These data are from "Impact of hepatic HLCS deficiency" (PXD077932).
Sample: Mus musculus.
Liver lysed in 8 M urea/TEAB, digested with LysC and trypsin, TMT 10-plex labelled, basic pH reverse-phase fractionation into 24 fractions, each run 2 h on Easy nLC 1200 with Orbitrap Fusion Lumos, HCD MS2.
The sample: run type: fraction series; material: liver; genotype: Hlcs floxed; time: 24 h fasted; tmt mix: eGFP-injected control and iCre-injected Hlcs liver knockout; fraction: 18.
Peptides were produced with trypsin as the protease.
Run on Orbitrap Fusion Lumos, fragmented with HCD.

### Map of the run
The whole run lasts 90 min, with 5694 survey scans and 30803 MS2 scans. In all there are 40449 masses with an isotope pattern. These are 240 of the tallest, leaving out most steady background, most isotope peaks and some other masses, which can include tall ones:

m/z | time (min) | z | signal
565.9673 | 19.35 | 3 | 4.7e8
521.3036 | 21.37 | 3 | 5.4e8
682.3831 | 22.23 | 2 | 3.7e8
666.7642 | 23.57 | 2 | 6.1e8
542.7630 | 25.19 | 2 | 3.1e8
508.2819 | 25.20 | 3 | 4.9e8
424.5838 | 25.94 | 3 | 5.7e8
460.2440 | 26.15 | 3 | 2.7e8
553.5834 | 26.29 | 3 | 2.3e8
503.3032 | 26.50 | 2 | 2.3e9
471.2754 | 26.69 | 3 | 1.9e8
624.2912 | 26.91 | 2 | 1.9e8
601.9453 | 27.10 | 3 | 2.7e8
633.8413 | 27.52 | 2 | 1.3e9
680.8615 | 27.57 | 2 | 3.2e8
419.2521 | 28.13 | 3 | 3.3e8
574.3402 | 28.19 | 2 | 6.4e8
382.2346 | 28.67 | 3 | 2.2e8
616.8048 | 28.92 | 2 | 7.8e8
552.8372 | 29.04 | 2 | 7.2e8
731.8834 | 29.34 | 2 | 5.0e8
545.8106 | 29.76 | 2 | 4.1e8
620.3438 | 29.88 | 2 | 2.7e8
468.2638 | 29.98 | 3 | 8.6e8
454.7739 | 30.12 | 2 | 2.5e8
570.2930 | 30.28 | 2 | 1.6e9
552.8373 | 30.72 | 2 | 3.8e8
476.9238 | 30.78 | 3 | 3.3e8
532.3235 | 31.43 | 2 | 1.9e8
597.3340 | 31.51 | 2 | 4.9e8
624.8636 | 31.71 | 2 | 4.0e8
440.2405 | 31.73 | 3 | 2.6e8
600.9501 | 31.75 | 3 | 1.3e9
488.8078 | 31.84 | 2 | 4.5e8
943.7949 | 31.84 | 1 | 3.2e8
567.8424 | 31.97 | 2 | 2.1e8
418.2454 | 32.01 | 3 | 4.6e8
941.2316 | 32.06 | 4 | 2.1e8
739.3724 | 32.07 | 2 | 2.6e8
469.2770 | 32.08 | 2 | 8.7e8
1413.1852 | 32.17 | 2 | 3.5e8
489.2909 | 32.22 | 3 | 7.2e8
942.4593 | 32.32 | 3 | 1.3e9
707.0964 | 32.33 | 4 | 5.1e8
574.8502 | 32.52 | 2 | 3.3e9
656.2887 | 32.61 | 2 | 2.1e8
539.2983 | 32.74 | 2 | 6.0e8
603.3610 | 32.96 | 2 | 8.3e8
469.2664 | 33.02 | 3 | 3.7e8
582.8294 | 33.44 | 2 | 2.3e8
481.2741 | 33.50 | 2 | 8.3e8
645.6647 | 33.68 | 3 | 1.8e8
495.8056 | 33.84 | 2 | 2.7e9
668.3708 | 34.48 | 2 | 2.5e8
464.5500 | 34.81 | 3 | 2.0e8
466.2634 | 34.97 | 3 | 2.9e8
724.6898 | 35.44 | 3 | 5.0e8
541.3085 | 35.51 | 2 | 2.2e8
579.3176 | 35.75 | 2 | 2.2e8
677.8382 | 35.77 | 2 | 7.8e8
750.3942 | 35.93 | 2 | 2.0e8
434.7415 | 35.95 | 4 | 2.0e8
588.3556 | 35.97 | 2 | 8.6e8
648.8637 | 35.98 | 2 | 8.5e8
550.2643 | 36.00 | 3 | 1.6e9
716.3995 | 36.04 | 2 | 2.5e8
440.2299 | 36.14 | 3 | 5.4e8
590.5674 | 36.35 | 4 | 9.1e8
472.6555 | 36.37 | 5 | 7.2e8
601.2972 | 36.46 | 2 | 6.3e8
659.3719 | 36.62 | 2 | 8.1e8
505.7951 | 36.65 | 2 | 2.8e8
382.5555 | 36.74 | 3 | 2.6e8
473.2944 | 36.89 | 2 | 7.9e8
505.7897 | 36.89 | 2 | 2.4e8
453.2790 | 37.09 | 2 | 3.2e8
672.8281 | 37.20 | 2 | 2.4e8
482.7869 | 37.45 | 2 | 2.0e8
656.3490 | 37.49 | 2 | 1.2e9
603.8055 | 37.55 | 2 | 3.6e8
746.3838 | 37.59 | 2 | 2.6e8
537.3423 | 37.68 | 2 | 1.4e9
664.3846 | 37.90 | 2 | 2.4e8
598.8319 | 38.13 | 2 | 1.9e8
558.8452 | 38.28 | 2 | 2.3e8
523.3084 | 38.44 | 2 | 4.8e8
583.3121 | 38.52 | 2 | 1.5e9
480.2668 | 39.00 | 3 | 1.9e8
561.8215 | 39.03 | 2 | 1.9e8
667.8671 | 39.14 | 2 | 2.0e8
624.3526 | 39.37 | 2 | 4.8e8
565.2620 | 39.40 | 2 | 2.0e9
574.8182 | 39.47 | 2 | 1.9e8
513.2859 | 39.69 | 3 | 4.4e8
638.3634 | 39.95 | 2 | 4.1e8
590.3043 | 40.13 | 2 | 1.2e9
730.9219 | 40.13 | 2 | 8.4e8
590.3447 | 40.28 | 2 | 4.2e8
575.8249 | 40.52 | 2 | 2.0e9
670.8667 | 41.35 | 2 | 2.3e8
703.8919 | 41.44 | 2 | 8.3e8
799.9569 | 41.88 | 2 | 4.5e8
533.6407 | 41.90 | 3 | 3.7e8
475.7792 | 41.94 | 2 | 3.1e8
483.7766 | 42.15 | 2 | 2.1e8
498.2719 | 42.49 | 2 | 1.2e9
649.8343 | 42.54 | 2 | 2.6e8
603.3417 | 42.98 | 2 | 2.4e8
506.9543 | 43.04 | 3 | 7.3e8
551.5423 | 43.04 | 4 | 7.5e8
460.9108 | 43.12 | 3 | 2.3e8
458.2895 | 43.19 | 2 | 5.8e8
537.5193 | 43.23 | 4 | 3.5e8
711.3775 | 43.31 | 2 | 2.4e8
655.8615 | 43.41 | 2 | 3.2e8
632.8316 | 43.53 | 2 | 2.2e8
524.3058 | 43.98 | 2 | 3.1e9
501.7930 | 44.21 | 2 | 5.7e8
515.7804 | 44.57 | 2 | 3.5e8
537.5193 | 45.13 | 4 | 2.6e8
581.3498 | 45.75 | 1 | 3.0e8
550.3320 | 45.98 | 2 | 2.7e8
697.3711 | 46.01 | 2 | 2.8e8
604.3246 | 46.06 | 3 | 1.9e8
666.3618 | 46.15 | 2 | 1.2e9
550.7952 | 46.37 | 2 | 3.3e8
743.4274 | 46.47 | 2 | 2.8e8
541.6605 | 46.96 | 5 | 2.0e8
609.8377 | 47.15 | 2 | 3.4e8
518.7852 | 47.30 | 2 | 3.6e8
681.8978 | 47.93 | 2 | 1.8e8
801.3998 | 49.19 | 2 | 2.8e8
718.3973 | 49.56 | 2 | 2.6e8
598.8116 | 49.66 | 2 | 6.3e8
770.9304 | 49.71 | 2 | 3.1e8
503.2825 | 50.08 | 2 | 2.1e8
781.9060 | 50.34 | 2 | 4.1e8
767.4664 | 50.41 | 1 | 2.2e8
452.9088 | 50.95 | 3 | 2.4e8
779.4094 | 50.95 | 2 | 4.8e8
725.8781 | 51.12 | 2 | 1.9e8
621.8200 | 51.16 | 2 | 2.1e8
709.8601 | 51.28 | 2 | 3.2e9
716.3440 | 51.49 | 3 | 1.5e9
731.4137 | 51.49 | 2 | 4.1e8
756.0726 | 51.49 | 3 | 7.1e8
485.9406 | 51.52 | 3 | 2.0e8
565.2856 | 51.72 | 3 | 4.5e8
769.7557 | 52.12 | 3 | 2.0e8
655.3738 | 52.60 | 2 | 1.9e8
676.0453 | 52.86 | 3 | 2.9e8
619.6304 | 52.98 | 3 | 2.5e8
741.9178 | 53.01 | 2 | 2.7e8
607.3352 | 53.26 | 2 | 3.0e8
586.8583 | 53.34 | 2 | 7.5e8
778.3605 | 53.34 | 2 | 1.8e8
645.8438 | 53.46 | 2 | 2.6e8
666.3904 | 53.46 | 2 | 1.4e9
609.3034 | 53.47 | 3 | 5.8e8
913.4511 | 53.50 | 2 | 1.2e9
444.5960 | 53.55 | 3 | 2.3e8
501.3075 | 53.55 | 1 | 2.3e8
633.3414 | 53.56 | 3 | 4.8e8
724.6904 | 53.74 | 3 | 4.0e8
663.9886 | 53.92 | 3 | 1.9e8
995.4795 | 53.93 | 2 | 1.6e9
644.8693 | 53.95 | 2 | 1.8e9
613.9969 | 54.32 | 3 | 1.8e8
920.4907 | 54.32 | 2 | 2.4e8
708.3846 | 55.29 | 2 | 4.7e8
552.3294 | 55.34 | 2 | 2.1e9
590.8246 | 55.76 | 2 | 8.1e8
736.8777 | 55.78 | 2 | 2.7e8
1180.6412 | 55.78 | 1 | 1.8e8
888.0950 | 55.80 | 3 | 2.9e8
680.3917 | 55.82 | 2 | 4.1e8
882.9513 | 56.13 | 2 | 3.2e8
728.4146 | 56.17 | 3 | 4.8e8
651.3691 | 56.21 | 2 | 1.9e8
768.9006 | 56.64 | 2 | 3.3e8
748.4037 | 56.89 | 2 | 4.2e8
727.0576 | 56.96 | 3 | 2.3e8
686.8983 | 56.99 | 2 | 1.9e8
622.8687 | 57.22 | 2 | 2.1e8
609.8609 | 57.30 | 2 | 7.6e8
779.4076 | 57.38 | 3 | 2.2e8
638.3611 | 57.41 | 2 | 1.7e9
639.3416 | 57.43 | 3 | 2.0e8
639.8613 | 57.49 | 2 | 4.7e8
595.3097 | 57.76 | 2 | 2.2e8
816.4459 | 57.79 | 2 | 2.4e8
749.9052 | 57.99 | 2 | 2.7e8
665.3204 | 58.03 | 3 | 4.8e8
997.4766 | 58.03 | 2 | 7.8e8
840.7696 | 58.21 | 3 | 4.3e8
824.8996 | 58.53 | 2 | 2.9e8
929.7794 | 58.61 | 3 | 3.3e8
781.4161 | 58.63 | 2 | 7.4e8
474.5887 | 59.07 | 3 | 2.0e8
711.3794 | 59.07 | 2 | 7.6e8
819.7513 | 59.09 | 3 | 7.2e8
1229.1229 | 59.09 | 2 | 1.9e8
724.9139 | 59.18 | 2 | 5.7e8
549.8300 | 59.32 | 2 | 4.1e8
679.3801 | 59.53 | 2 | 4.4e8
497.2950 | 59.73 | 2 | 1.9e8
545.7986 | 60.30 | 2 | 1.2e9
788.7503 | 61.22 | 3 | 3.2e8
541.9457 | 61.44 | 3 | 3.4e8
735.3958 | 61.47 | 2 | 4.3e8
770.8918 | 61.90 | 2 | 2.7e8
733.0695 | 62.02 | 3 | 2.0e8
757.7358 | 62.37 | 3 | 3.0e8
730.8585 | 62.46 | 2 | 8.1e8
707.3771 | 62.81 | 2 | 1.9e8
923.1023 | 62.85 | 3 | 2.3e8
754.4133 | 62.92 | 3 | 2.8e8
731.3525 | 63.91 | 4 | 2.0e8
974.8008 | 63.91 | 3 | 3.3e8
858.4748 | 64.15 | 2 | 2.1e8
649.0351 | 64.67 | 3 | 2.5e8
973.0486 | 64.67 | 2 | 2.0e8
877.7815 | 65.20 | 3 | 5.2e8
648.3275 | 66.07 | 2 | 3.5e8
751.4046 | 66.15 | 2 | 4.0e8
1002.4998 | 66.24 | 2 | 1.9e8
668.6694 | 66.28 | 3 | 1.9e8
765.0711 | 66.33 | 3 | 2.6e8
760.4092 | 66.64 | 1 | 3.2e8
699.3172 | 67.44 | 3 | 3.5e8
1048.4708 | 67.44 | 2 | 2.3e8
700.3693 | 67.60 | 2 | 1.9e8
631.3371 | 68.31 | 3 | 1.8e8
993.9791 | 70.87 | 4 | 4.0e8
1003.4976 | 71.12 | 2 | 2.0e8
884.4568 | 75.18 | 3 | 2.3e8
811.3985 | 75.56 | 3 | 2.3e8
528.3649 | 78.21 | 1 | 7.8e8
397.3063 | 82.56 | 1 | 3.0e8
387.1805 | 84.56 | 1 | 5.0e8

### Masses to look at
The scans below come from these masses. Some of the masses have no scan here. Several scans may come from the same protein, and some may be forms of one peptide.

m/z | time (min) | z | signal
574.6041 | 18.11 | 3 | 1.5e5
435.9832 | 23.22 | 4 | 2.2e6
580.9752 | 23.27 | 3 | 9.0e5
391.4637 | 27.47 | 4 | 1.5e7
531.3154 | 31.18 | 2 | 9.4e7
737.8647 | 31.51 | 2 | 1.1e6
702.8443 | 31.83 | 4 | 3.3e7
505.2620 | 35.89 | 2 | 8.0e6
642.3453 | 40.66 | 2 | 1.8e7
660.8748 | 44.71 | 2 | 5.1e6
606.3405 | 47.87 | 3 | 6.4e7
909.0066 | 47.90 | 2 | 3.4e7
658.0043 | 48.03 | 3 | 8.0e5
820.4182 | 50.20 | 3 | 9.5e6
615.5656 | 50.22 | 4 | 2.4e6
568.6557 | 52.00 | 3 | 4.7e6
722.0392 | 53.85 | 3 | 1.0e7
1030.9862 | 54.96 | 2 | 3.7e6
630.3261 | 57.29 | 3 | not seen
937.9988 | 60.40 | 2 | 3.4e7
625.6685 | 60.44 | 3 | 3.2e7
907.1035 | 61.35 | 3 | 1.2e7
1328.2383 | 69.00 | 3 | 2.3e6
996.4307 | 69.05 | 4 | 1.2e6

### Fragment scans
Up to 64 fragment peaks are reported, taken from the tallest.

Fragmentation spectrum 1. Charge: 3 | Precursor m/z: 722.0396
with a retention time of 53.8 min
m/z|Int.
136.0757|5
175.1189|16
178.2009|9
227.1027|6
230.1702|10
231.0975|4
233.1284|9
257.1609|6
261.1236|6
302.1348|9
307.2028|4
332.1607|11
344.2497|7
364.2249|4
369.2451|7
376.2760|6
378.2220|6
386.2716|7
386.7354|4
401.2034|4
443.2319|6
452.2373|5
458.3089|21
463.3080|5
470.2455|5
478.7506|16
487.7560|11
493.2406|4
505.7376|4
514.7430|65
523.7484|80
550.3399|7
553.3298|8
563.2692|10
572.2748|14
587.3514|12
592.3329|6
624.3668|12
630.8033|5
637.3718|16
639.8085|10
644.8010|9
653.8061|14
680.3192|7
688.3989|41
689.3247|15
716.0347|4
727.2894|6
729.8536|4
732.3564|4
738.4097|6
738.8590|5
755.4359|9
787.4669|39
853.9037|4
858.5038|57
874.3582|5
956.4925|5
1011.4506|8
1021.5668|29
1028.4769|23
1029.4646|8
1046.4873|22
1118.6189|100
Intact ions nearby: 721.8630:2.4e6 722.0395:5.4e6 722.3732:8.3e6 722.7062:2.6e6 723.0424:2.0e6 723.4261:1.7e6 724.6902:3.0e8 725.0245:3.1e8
What each peak is: no ion series assigned
Proposed peptides: unassigned

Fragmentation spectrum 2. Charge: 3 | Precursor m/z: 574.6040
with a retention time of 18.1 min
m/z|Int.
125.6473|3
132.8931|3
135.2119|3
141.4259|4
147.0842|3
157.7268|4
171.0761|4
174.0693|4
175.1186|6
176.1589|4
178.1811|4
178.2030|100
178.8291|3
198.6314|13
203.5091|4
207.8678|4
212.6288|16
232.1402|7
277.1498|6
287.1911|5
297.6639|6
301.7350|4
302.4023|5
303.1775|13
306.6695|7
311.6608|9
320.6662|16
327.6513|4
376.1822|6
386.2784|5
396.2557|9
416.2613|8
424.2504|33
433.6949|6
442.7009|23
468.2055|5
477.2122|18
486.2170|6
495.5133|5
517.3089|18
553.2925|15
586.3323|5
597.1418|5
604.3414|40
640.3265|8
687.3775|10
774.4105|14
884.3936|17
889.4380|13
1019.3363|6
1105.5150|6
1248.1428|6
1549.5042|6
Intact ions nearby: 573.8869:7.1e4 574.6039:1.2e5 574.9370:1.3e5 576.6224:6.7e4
What each peak is:
175.1186: y1
212.6288: b2^2
232.1402: y2
277.1498: b3^2
287.1911: b1
303.1775: y3
311.6608: b4-18^2
320.6662: b4^2
376.1822: b5-18^2
396.2557: a2
416.2613: y4
424.2504: b2
433.6949: b6-18^2
442.7009: b6^2
486.2170: b7^2
517.3089: y5
553.2925: b3
586.3323: y6-18
604.3414: y6
640.3265: b4
687.3775: y7-64
774.4105: y8-64
884.3936: b6
889.4380: y9-64
1105.5150: y11-64
Proposed peptides:
#1 [TMT6plex]-GHESEDSM[Oxidation]STLAGR (high, 99%)
Source protein: Neogenin (Neo1, P97798)

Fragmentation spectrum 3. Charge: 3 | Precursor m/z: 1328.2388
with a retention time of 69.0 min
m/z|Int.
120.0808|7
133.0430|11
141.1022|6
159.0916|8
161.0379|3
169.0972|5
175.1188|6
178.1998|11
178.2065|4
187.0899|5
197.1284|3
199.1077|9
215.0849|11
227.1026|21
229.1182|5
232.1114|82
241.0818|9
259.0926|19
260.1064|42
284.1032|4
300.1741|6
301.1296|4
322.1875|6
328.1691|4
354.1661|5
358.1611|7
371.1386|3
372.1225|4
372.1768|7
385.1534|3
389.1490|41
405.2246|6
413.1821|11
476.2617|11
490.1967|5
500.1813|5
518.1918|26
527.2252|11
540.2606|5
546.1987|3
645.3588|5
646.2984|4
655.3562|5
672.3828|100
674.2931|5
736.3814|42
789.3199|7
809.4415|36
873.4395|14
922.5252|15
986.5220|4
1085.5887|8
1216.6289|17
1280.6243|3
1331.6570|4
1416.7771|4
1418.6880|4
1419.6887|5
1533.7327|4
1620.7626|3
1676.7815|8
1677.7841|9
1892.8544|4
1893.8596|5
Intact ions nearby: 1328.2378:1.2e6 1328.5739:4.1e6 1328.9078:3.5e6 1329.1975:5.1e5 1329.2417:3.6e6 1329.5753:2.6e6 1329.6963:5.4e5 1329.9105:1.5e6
What each peak is:
120.0808: imm. F
133.0430: a1
159.0916: imm. W
175.1188: y1
197.1284: internal PV
199.1077: internal PE-28
227.1026: internal PE
229.1182: internal VE
232.1114: a2
241.0818: internal EE-18
259.0926: internal EE
260.1064: b2
301.1296: internal WN
322.1875: y2
354.1661: internal EEL-18
358.1611: internal VEE
371.1386: b3-18
372.1768: internal EEL
389.1490: b3
405.2246: y3-64
413.1821: internal PEW
476.2617: y4-64
490.1967: a4
500.1813: b4-18
518.1918: b4
527.2252: internal PEWN
540.2606: y4
672.3828: y6-64
674.2931: internal PEWNF
736.3814: y6
789.3199: internal PEWNFD
809.4415: y7-64
873.4395: y7
922.5252: y8-64
986.5220: y8
1085.5887: y9-64
1216.6289: y10-64
1280.6243: y10
1331.6570: y11-64
1418.6880: y12-64
1419.6887: y12-64+i
1676.7815: y15-64
1677.7841: y15-64+i
1892.8544: y17-64
1893.8596: y17-64+i
Proposed peptides:
#1 C[Carbamidomethyl]VEELPEWNFDGSSTFQSEGSNSDMYLHPVAM[Oxidation]FR (fairly high, 90%)
Source protein: Glutamine synthetase (Glul, P15105)

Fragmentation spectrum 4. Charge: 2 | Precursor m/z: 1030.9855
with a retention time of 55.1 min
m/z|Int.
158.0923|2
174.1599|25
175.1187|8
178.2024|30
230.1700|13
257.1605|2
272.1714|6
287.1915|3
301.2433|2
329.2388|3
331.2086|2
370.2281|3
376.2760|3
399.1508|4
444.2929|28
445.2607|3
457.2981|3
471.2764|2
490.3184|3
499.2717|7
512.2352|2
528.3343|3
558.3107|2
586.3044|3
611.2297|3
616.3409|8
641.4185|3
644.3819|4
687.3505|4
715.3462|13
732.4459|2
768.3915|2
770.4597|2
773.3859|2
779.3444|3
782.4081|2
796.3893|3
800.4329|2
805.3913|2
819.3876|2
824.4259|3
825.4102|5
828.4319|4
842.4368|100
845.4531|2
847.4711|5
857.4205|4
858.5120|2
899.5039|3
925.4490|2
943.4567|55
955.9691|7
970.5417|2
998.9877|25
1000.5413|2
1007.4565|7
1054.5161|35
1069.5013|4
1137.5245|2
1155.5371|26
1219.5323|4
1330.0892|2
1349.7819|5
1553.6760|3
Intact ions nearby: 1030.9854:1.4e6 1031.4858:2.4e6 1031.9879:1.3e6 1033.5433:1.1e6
What each peak is:
158.0923: y1-17
175.1187: y1
230.1700: tag ion
257.1605: y2-17
287.1915: b1
331.2086: y3
370.2281: b2-64
399.1508: internal DPEG
444.2929: y4
499.2717: b3-64
512.2352: internal PEGDL
586.3044: b4-64
611.2297: internal PDPEGD
616.3409: y6
715.3462: b5-64
779.3444: b5
824.4259: y8-18
825.4102: y8-17
828.4319: b6-64
842.4368: y8
943.4567: b7-64
998.9877: precursor-64^2
1007.4565: b7
1054.5161: y10
1155.5371: b9-64
1219.5323: b9
1553.6760: b13-64
Proposed peptides:
#1 [TMT6plex]-GM[Oxidation]ESELDPDPEGDLGVR (high, 99%)
Source protein: Single Ig IL-1-related receptor (Sigirr, Q9JLZ8)

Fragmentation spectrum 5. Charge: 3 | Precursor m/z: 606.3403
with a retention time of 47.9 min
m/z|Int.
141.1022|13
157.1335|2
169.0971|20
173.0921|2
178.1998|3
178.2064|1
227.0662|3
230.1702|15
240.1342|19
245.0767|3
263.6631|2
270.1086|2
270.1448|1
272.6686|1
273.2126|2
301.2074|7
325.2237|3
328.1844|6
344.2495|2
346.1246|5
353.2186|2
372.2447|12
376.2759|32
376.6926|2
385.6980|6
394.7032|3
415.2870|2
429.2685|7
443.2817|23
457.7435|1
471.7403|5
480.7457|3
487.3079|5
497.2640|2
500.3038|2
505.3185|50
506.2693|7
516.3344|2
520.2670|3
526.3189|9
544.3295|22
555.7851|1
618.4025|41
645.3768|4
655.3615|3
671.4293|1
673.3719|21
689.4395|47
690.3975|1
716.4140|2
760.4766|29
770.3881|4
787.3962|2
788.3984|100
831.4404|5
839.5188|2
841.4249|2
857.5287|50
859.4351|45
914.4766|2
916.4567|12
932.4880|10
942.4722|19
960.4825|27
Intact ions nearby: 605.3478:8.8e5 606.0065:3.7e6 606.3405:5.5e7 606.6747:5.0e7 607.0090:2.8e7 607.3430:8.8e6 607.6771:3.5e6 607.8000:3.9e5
What each peak is:
141.1022: internal PA-28
169.0971: internal PA
173.0921: internal AT
227.0662: internal ED-18
230.1702: tag ion
240.1342: internal PAA
245.0767: internal ED
270.1448: internal ATP
273.2126: a1
301.2074: b1
344.2495: a2
346.1246: internal TED
353.2186: internal PAAL
372.2447: b2
376.2759: y1
415.2870: a3
429.2685: y6^2
443.2817: b3
487.3079: y2-18
505.3185: y2
516.3344: a4
526.3189: b4-18
544.3295: b4
618.4025: y3
645.3768: a5
655.3615: b5-18
671.4293: y4-18
673.3719: b5
689.4395: y4
760.4766: y5
770.3881: b6-18
788.3984: b6
831.4404: a7
839.5188: y6-18
841.4249: b7-18
857.5287: y6
859.4351: b7
932.4880: a8
942.4722: b8-18
960.4825: b8
Proposed peptides:
#1 [TMT6plex]-AAATEDATPAALEK[TMT6plex] (high, 99%)
Source protein: Hepatic sodium/bile acid cotransporter (Slc10a1, O08705)

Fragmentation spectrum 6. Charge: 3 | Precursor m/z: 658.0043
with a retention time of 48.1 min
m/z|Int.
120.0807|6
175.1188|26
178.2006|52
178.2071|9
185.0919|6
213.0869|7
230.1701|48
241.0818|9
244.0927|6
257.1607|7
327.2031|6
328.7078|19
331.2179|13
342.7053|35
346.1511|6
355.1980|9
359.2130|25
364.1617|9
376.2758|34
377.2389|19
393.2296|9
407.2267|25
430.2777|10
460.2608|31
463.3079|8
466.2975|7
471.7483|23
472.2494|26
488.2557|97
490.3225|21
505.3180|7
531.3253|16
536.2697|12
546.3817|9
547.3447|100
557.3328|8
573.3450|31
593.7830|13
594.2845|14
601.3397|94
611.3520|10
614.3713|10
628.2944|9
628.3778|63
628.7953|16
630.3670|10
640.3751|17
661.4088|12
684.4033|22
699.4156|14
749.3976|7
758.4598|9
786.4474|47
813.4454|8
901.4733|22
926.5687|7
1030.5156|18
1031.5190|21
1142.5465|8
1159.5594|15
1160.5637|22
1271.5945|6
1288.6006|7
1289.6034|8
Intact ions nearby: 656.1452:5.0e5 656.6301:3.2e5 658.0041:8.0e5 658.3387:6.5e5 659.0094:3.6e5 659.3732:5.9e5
What each peak is:
120.0807: imm. F
175.1188: y1
230.1701: tag ion
257.1607: y2-17
342.7053: b4^2
355.1980: internal PTGV
377.2389: b1
407.2267: b5^2
430.2777: y4
471.7483: b6^2
472.2494: b6^2+i
490.3225: b2
531.3253: y5
536.2697: b7^2
547.3447: b3
593.7830: b8^2
594.2845: b8^2+i
611.3520: y6-17
628.2944: b9-18^2
628.3778: y6
684.4033: b4
699.4156: y7
786.4474: y8
813.4454: b5
901.4733: y9
1030.5156: y10
1031.5190: y10+i
1159.5594: y11
1160.5637: y11+i
1288.6006: y12
1289.6034: y12+i
Proposed peptides:
#1 [TMT6plex]-FIGHEEEDSAPTGVVR (high, 99%)
Source protein: Immunity-related GTPase family M protein 3 (Igtp, Q9DCE9)

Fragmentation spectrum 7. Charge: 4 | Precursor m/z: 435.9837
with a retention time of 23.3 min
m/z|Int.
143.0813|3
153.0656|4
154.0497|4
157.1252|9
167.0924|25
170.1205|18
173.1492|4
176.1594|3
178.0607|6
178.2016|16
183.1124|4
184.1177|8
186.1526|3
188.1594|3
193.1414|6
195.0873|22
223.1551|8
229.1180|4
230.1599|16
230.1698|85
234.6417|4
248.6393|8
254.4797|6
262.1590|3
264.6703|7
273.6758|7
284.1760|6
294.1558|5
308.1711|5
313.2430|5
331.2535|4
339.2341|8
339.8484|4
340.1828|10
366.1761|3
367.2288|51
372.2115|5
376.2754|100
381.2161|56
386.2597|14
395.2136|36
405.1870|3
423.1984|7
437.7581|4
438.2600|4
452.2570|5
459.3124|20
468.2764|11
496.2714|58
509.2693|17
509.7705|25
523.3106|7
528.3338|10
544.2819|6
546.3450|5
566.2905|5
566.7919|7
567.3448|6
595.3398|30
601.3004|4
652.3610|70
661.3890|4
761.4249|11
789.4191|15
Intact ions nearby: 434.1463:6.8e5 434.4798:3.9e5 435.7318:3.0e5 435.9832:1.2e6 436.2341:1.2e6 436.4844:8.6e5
What each peak is:
167.0924: internal GH-28
184.1177: b1^2
195.0873: internal GH
229.1180: internal EV
230.1599: y2-64^2
230.1698: tag ion
248.6393: b2^2
262.1590: y2^2
294.1558: internal VGH
308.1711: internal GHI
339.2341: a1
339.8484: b7^3
366.1761: internal HID
367.2288: b1
376.2754: y1
395.2136: b5^2
423.1984: internal EVGH
459.3124: y2-64
468.2764: a2
496.2714: b2
509.2693: b7^2
523.3106: y2
546.3450: y3-64
566.2905: b8^2
566.7919: b8^2+i
567.3448: a3
595.3398: b3
652.3610: b4
761.4249: a5
789.4191: b5
Proposed peptides:
#1 [TMT6plex]-HEVGHIDNSM[Oxidation]K[TMT6plex] (high, 99%)
Source protein: Endoplasmic reticulum-Golgi intermediate compartment protein 1 (Ergic1, Q9DC16)

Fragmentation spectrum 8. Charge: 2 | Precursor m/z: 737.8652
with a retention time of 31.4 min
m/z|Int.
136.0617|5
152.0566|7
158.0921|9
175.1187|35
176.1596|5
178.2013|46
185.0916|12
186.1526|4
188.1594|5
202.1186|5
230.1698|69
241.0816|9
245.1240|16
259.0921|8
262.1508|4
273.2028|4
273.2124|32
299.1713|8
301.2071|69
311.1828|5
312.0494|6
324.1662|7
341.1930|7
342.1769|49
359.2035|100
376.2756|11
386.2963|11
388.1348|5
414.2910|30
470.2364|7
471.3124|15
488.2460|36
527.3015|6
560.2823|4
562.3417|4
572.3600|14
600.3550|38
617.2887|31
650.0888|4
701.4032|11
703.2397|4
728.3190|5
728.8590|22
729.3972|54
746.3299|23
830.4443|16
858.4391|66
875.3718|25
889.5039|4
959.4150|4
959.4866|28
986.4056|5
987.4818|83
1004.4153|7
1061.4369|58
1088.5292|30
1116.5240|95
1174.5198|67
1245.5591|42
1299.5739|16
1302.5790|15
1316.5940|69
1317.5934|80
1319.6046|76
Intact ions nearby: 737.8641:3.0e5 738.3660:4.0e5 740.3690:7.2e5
What each peak is:
158.0921: y1-17
175.1187: y1
185.0916: internal PS
230.1698: tag ion
241.0816: internal EE-18
245.1240: y2-17
259.0921: internal EE
262.1508: y2
273.2124: a1
301.2071: b1
341.1930: y3-18
342.1769: y3-17
359.2035: y3
386.2963: a2
388.1348: internal EEE
414.2910: b2
470.2364: y4-18
471.3124: b3
488.2460: y4
572.3600: a4
600.3550: b4
617.2887: y5
701.4032: a5
728.3190: y6-18
728.8590: precursor-18^2
729.3972: b5
746.3299: y6
830.4443: a6
858.4391: b6
875.3718: y7
959.4866: a7
986.4056: y8-18
987.4818: b7
1004.4153: y8
1061.4369: y9
1088.5292: a8
1116.5240: b8
1174.5198: y10
Proposed peptides:
#1 [TMT6plex]-ALGEEEEEPSR (high, 99%)
Source protein: Zinc finger protein 428 (Znf428, Q8C1M2)

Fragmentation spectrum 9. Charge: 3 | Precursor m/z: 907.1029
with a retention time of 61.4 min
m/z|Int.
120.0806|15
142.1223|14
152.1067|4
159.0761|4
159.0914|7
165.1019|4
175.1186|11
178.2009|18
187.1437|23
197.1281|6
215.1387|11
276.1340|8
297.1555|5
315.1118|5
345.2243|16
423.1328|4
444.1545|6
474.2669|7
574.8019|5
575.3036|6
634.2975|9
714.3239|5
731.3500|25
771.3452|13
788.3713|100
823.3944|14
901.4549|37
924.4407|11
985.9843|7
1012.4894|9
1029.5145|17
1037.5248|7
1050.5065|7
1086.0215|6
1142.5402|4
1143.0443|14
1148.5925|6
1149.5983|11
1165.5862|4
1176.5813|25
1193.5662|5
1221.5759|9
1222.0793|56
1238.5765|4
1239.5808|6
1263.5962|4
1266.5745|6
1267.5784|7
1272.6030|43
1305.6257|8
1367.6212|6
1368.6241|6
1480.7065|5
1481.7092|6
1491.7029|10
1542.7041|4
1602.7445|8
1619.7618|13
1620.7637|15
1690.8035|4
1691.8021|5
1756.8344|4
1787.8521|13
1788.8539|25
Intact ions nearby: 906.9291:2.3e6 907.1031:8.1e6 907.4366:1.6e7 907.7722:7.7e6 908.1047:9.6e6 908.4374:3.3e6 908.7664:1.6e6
What each peak is:
120.0806: imm. F
159.0914: imm. W
175.1186: y1
276.1340: internal FQ
297.1555: internal PAQ
315.1118: internal GPC[Carbamidomethyl]
345.2243: y3
444.1545: internal GPC[Carbamidomethyl]E
474.2669: y4
634.2975: y5
714.3239: y6-17
731.3500: y6
771.3452: y7-17
788.3713: y7
901.4549: y8
1012.4894: b8-17
1029.5145: b8
1176.5813: y10
1305.6257: y11
1491.7029: y12
1602.7445: y13-17
1619.7618: y13
1620.7637: y13+i
1690.8035: b13
1691.8021: b13+i
1787.8521: y15
1788.8539: y15+i
Proposed peptides:
#1 [TMT6plex]-GTNAEVMPAQWEFQIGPC[Carbamidomethyl]EGIR (fairly high, 90%)
Source protein: Glutamine synthetase (Glul, P15105)

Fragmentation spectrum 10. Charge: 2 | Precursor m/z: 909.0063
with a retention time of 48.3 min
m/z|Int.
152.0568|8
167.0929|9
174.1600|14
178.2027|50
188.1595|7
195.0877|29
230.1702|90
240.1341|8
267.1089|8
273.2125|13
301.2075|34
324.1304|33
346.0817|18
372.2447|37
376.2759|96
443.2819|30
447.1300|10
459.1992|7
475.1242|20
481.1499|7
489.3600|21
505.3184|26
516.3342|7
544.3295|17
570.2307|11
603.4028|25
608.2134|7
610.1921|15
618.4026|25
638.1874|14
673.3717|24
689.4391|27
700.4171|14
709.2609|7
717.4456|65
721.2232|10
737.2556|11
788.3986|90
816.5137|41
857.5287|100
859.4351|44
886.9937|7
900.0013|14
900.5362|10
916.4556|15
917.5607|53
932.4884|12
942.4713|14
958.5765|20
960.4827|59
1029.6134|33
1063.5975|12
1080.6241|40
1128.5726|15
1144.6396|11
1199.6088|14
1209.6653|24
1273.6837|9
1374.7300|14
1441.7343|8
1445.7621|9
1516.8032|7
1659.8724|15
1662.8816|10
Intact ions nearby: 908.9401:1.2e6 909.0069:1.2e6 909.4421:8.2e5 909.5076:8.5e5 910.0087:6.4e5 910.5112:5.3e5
Same neutral mass as scan 5, in a different charge state and at about the same time. Recurring here: scan 5's b6, b7, b8, y1, y2, y3, y4 and y6.
What each peak is:
230.1702: tag ion
240.1341: internal PAA
273.2125: a1
301.2075: b1
372.2447: b2
376.2759: y1
443.2819: b3
505.3184: y2
516.3342: a4
544.3295: b4
618.4026: y3
673.3717: b5
689.4391: y4
788.3986: b6
857.5287: y6
859.4351: b7
900.0013: precursor-18^2
932.4884: a8
942.4713: b8-18
958.5765: y7
960.4827: b8
1029.6134: y8
1128.5726: b10
1144.6396: y9
1199.6088: b11
1273.6837: y10
1374.7300: y11
1441.7343: b13
1445.7621: y12
1516.8032: y13
Proposed peptides:
#1 [TMT6plex]-AAATEDATPAALEK[TMT6plex] (high, 99%)
Source protein: Hepatic sodium/bile acid cotransporter (Slc10a1, O08705)

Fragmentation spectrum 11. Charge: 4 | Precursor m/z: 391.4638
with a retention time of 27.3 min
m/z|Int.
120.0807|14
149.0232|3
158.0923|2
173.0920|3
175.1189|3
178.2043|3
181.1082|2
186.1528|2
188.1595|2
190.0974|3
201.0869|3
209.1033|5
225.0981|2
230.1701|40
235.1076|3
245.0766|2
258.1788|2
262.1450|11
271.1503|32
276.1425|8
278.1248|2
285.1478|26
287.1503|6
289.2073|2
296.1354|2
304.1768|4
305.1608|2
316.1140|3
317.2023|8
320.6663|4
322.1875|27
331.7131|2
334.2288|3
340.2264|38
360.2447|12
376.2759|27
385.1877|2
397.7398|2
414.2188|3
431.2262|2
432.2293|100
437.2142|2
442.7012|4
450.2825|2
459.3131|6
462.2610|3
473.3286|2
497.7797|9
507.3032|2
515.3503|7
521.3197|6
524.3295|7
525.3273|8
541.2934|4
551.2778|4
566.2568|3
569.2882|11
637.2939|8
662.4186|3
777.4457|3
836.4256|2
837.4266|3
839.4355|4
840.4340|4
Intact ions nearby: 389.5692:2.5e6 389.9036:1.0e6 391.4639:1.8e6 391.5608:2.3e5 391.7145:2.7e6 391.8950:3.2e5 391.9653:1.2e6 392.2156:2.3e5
What each peak is:
120.0807: imm. F
173.0920: internal AE-28
181.1082: internal HA-28
201.0869: internal AE
209.1033: internal HA
230.1701: tag ion
245.0766: internal ED
258.1788: y2-17^2
276.1425: b3-18^2
285.1478: b3^2
289.2073: a1
304.1768: internal FR
316.1140: internal AED
317.2023: b1
320.6663: b4^2
331.7131: y3-17^2
340.2264: y3^2
376.2759: y1
385.1877: b5^2
397.7398: y4^2
414.2188: b2-18
432.2293: b2
442.7012: b6^2
462.2610: y5^2
497.7797: y6^2
515.3503: y2-17
541.2934: a3
551.2778: b3-18
569.2882: b3
662.4186: y3-17
777.4457: y4-17
Proposed peptides:
#1 [TMT6plex]-SDHAEDFRK[TMT6plex] (high, 99%)
Source protein: Peroxiredoxin-2 (Prdx2, Q61171)

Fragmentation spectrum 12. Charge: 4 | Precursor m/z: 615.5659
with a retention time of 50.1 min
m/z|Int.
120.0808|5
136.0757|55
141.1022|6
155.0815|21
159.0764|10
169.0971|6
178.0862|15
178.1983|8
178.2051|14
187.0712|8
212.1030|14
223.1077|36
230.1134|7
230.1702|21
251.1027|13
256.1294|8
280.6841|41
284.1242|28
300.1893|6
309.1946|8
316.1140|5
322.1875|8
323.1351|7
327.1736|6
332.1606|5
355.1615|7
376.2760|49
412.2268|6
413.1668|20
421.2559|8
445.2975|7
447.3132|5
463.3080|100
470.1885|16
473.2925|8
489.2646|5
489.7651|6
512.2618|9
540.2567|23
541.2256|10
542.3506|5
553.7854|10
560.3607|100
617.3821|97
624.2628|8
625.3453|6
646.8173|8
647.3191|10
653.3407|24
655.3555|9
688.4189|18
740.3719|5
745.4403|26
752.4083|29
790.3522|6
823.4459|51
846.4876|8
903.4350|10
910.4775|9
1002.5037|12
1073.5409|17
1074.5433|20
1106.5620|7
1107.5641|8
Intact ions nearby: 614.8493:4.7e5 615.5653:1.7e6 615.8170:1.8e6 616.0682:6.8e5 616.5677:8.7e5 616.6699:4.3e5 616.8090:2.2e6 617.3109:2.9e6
What each peak is:
136.0757: imm. Y
141.1022: internal PA-28
155.0815: internal PG
159.0764: internal TG
169.0971: internal PA
187.0712: internal GE
212.1030: internal GAT-18
223.1077: a2
230.1134: internal GAT
230.1702: tag ion
251.1027: b2
256.1294: internal SPA
280.6841: y3^2
284.1242: internal PGE
300.1893: y4-18^2
309.1946: y4^2
316.1140: internal GEE
322.1875: internal AHL
332.1606: internal PAY
355.1615: internal APGE
376.2760: y1
413.1668: internal PGEE
421.2559: internal AHLV
445.2975: y2-18
463.3080: y2
470.1885: internal PGEEG
540.2567: internal PAYAH
541.2256: internal PGEEGA
542.3506: y3-18
560.3607: y3
617.3821: y4
653.3407: internal PAYAHL
688.4189: y5
745.4403: y6
790.3522: b7
846.4876: y7
903.4350: b8
1002.5037: b9
1073.5409: b10
1074.5433: b10+i
Proposed peptides:
#1 YSPAYAHLVAPGEEGATGAGPSK[TMT6plex] (high, 99%)
Source protein: Peroxisomal targeting signal 1 receptor (Pex5, O09012)

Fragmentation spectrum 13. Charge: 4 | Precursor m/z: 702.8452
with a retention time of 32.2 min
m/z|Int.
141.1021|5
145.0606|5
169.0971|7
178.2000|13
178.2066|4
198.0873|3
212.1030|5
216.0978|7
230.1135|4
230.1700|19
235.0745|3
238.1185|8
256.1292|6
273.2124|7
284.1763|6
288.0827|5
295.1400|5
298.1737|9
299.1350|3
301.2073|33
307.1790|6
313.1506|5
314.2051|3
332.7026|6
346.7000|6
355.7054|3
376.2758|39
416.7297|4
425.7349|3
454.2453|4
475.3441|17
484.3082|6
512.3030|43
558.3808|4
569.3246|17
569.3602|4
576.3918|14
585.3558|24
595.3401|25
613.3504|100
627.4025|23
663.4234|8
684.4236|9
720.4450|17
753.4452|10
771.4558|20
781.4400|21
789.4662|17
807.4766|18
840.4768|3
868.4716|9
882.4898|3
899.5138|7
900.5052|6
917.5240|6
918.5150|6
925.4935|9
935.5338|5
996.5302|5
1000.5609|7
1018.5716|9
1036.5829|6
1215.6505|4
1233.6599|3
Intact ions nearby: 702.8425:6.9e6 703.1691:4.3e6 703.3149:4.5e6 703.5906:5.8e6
What each peak is: no ion series assigned
Proposed peptides: unassigned

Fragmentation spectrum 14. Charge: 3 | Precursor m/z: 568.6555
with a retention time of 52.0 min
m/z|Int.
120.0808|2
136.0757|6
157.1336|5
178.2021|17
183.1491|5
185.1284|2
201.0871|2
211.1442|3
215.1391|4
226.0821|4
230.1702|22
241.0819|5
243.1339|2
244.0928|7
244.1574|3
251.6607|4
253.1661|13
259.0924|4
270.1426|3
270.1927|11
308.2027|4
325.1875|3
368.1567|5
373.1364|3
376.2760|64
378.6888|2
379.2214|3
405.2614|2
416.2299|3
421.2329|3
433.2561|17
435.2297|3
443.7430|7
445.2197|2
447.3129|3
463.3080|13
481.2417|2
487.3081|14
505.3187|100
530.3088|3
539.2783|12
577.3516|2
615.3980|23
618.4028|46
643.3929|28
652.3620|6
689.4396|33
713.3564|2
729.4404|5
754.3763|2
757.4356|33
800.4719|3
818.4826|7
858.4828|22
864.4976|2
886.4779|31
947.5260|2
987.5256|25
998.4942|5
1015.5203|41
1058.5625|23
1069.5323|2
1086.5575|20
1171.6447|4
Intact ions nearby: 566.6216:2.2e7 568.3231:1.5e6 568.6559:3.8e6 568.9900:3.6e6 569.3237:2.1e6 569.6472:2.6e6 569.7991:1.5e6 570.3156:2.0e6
What each peak is:
136.0757: imm. Y
157.1336: internal AL-28
183.1491: internal PI-28
185.1284: internal AL
201.0871: internal EA
211.1442: internal PI
215.1391: internal LE-28
226.0821: internal NE-18
230.1702: tag ion
241.0819: internal EE-18
243.1339: internal LE
244.0928: internal NE
244.1574: y2-18^2
253.1661: y2^2
259.0924: internal EE
270.1927: b2
325.1875: internal PIN
373.1364: internal NEE
376.2760: y1
379.2214: b6^2
405.2614: a3
416.2299: b3-17
433.2561: b3
435.2297: b7-17^2
443.7430: b7^2
487.3081: y2-18
505.3187: y2
530.3088: b4
615.3980: a5
618.4028: y3
643.3929: b5
689.4396: y4
729.4404: a6
757.4356: b6
800.4719: y5-18
818.4826: y5
858.4828: a7
886.4779: b7
947.5260: y6
987.5256: a8
998.4942: b8-17
1015.5203: b8
1058.5625: a9
1069.5323: b9-17
1086.5575: b9
Proposed peptides:
#1 LRYPINEEALEK[TMT6plex] (high, 99%)
Source protein: 1-phosphatidylinositol 4,5-bisphosphate phosphodiesterase gamma-1 (Plcg1, Q62077)

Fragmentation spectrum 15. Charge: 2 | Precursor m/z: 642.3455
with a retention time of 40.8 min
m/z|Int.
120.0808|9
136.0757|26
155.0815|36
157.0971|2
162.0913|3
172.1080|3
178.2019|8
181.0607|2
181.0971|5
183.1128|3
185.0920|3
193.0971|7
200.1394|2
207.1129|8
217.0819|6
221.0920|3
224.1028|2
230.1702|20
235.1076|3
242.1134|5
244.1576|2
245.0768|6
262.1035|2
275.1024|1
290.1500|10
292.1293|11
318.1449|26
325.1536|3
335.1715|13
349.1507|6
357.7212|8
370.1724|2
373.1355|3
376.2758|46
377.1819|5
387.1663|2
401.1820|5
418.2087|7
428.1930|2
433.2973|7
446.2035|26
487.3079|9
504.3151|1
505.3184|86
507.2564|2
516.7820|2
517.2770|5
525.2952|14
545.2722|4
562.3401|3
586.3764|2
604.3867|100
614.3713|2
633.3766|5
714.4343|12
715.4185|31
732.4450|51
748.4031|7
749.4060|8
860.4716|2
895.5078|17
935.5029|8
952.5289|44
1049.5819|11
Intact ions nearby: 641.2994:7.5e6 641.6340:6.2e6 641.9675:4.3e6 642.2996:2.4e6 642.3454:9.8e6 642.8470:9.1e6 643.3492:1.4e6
What each peak is:
120.0808: imm. F
136.0757: imm. Y
155.0815: internal PG
157.0971: internal SP-28
185.0920: internal SP
193.0971: internal GY-28
207.1129: a2
221.0920: internal GY
224.1028: internal SPG-18
230.1702: tag ion
235.1076: b2
242.1134: internal SPG
292.1293: internal YQ
318.1449: internal PGY
349.1507: internal GYQ
357.7212: y4-18^2
376.2758: y1
446.2035: internal PGYQ
487.3079: y2-18
505.3184: y2
516.7820: y7-17^2
525.2952: y7^2
545.2722: internal PGYQV
586.3764: y3-18
604.3867: y3
714.4343: y4-18
715.4185: y4-17
732.4450: y4
895.5078: y5
935.5029: y6-17
952.5289: y6
1049.5819: y7
Proposed peptides:
#1 FSPGYQVEK[TMT6plex] (high, 99%)
Source protein: UDP-glucuronosyltransferase (Ugt2b35, Q8BJL9)

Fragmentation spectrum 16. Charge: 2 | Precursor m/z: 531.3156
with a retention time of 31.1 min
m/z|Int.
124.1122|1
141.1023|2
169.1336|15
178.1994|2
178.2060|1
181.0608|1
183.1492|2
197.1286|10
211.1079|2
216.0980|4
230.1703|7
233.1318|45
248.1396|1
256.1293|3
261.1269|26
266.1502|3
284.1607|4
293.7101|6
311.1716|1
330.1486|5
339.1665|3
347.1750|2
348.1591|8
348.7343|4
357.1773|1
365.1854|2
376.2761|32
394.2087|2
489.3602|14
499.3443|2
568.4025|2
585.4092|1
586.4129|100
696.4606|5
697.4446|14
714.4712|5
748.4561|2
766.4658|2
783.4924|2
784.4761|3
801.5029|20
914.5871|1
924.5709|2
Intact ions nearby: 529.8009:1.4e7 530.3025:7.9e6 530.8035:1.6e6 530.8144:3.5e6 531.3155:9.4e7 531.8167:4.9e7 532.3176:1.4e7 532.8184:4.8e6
What each peak is:
197.1286: b2-64
216.0980: internal SQ
230.1703: tag ion
233.1318: a2
261.1269: b2
284.1607: b3-64
330.1486: b3-18
348.1591: b3
376.2761: y1
489.3602: y2
568.4025: y3-18
586.4129: y3
696.4606: y4-18
697.4446: y4-17
714.4712: y4
783.4924: y5-18
784.4761: y5-17
801.5029: y5
914.5871: y6
Proposed peptides:
#1 M[Oxidation]LSQPLK[TMT6plex] (high, 99%)
Source protein: Serine hydroxymethyltransferase, cytosolic (Shmt1, P50431)

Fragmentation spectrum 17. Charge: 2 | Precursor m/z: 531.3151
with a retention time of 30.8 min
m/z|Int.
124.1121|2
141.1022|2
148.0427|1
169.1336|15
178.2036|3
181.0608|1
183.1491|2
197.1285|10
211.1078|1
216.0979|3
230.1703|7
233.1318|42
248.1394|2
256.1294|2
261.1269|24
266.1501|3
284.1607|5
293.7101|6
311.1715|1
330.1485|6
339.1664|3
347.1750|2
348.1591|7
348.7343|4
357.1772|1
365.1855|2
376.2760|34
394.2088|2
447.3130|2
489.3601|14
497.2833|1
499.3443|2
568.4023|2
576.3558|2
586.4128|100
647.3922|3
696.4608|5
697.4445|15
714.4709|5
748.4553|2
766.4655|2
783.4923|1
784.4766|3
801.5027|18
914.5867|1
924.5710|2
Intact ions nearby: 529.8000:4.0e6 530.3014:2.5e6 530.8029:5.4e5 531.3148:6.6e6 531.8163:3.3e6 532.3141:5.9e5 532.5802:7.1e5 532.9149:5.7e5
Same precursor as scan 16 and at about the same time. The peaks in common include that scan's b2, b3, y1, y2, y3, y4, y5 and y6.
What each peak is:
197.1285: b2-64
216.0979: internal SQ
230.1703: tag ion
233.1318: a2
261.1269: b2
284.1607: b3-64
330.1485: b3-18
348.1591: b3
376.2760: y1
489.3601: y2
568.4023: y3-18
586.4128: y3
696.4608: y4-18
697.4445: y4-17
714.4709: y4
783.4923: y5-18
784.4766: y5-17
801.5027: y5
914.5867: y6
Proposed peptides:
#1 M[Oxidation]LSQPLK[TMT6plex] (high, 99%)
Source protein: Serine hydroxymethyltransferase, cytosolic (Shmt1, P50431)

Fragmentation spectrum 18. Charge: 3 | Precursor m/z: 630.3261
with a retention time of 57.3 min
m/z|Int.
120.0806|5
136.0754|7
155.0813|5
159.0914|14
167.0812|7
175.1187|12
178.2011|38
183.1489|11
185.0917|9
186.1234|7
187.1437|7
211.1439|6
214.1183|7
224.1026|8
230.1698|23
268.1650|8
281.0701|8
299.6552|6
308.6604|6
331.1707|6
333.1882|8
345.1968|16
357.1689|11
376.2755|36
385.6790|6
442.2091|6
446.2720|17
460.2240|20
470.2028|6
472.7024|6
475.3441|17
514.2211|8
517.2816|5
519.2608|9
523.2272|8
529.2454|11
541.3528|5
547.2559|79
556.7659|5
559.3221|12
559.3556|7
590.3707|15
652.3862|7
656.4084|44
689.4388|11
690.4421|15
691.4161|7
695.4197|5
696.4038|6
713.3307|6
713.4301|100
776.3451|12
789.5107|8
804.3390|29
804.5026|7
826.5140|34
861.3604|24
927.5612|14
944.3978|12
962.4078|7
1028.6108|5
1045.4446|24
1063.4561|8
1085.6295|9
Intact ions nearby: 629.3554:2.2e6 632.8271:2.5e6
What each peak is:
155.0813: internal GP
167.0812: internal SP-18
175.1187: y1
183.1489: internal PI-28
185.0917: internal SP
211.1439: internal PI
230.1698: tag ion
268.1650: internal IGP
333.1882: y3
345.1968: b1
442.2091: b2-18
446.2720: y4
460.2240: b2
519.2608: a3
529.2454: b3-18
547.2559: b3
559.3556: y5
656.4084: y6
695.4197: y7-18
696.4038: y7-17
713.4301: y7
776.3451: a5
804.3390: b5
826.5140: y8
861.3604: b6
927.5612: y9
944.3978: b7-18
962.4078: b7
1028.6108: y10
1045.4446: b8-18
1063.4561: b8
1085.6295: y11
Proposed peptides:
#1 [TMT6plex]-N[Deamidated]DSPC[Carbamidomethyl]GTTIGPILASR (high, 99%)
Source protein: Aspartyl aminopeptidase (Dnpep, Q9Z2W0)

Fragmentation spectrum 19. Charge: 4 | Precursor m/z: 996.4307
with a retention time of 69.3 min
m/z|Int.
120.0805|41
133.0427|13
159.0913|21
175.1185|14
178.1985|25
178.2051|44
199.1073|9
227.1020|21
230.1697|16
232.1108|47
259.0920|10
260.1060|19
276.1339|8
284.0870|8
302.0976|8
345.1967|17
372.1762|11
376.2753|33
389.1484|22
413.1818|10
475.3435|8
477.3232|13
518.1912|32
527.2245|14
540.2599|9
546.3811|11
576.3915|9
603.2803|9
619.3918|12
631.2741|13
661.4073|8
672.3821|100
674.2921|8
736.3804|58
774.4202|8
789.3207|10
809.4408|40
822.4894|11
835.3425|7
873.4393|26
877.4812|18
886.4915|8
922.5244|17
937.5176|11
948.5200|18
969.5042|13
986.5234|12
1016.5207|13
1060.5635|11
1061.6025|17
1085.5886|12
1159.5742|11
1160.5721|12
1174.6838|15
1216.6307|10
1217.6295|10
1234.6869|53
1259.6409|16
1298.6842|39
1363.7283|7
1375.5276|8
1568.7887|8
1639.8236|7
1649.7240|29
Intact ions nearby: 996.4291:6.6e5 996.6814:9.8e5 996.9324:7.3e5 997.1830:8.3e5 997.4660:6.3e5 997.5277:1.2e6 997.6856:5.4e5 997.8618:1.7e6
Same neutral mass as scan 3, in a different charge state and at about the same time. Shared peaks include that scan's b2, b3, b4, y1, y4, y6, y7 and y8.
What each peak is:
120.0805: imm. F
133.0427: a1
159.0913: imm. W
175.1185: y1
232.1108: a2
260.1060: b2
372.1762: internal EEL
389.1484: b3
413.1818: internal PEW
518.1912: b4
527.2245: internal PEWN
540.2599: y4
603.2803: a5
631.2741: b5
672.3821: y6-64
674.2921: internal PEWNF
736.3804: y6
789.3207: internal PEWNFD
809.4408: y7-64
873.4393: y7
922.5244: y8-64
969.5042: y8-17
986.5234: y8
1085.5886: y9-64
1216.6307: y10-64
1217.6295: y10-64+i
Proposed peptides:
#1 C[Carbamidomethyl]VEELPEWNFDGSSTFQSEGSNSDMYLHPVAM[Oxidation]FR (fairly high, 90%)
Source protein: Glutamine synthetase (Glul, P15105)

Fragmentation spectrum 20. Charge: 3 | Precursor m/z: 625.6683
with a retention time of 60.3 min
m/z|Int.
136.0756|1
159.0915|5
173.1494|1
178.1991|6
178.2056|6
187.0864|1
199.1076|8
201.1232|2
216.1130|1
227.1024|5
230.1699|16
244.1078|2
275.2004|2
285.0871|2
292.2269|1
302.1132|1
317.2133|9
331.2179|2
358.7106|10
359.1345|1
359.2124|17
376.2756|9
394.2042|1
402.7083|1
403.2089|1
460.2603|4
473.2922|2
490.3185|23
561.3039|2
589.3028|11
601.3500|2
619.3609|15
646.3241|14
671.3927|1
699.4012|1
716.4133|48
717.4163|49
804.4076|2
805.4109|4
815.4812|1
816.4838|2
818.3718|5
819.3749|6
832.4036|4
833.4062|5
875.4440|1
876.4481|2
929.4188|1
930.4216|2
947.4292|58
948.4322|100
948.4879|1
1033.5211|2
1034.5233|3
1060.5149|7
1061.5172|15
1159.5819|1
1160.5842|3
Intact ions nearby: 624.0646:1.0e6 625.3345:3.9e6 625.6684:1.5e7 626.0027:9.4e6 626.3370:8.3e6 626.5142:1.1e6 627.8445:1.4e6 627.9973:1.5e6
What each peak is:
159.0915: imm. W
199.1076: internal PE-28
216.1130: internal GW-28
227.1024: internal PE
230.1699: tag ion
244.1078: internal GW
302.1132: internal WD
331.2179: a1
358.7106: y4^2
359.1345: internal GWD
359.2124: b1
376.2756: y1
460.2603: b2
473.2922: y2-17
490.3185: y2
561.3039: a3
589.3028: b3
601.3500: y3-18
619.3609: y3
646.3241: b4
716.4133: y4
804.4076: a5
815.4812: y5
832.4036: b5
929.4188: b6-18
947.4292: b6
1060.5149: b7
1159.5819: b8
Proposed peptides:
#1 [TMT6plex]-ETEGWDIVPENK[TMT6plex] (high, 99%)
Source protein: Aspartyl aminopeptidase (Dnpep, Q9Z2W0)

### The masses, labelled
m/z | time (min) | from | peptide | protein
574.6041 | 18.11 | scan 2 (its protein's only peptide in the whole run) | [TMT6plex]-GHESEDSM[Oxidation]STLAGR | Neo1 (rests on one peptide)
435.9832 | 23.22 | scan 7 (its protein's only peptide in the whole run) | [TMT6plex]-HEVGHIDNSM[Oxidation]K[TMT6plex] | Ergic1 (rests on one peptide)
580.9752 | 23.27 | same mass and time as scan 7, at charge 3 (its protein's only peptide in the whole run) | [TMT6plex]-HEVGHIDNSM[Oxidation]K[TMT6plex] | Ergic1 (rests on one peptide)
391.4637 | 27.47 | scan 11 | [TMT6plex]-SDHAEDFRK[TMT6plex] | Prdx2
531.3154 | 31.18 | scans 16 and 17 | M[Oxidation]LSQPLK[TMT6plex] | Shmt1
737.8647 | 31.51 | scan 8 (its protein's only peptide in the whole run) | [TMT6plex]-ALGEEEEEPSR | Znf428 (rests on one peptide)
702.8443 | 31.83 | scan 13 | unknown | -
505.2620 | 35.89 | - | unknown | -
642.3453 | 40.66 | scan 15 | FSPGYQVEK[TMT6plex] | Ugt2b35
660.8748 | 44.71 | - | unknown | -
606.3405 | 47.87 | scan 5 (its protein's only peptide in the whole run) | [TMT6plex]-AAATEDATPAALEK[TMT6plex] | Slc10a1 (rests on one peptide)
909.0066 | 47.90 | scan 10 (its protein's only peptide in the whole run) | [TMT6plex]-AAATEDATPAALEK[TMT6plex] | Slc10a1 (rests on one peptide)
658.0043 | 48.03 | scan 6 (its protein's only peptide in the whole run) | [TMT6plex]-FIGHEEEDSAPTGVVR | Igtp (rests on one peptide)
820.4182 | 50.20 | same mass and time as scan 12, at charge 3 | YSPAYAHLVAPGEEGATGAGPSK[TMT6plex] | Pex5
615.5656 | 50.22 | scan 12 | YSPAYAHLVAPGEEGATGAGPSK[TMT6plex] | Pex5
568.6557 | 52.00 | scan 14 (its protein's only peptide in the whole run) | LRYPINEEALEK[TMT6plex] | Plcg1 (rests on one peptide)
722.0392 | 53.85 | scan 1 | unknown | -
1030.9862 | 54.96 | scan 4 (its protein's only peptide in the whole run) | [TMT6plex]-GM[Oxidation]ESELDPDPEGDLGVR | Sigirr (rests on one peptide)
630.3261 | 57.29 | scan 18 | [TMT6plex]-N[Deamidated]DSPC[Carbamidomethyl]GTTIGPILASR | Dnpep
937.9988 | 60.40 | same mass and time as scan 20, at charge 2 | [TMT6plex]-ETEGWDIVPENK[TMT6plex] | Dnpep
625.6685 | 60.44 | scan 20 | [TMT6plex]-ETEGWDIVPENK[TMT6plex] | Dnpep
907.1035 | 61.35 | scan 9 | [TMT6plex]-GTNAEVMPAQWEFQIGPC[Carbamidomethyl]EGIR | Glul
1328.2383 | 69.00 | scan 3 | C[Carbamidomethyl]VEELPEWNFDGSSTFQSEGSNSDMYLHPVAM[Oxidation]FR | Glul
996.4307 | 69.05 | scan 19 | C[Carbamidomethyl]VEELPEWNFDGSSTFQSEGSNSDMYLHPVAM[Oxidation]FR | Glul

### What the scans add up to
- Scans 3, 9 and 19: 2 peptides of Glutamine synthetase (Glul, P15105). These scans cover residues 53-86 and 192-213 of its 373 residues.
- Scans 18 and 20: 2 peptides of Aspartyl aminopeptidase (Dnpep, Q9Z2W0). These scans cover residues 50-61 and 407-422 of its 473 residues.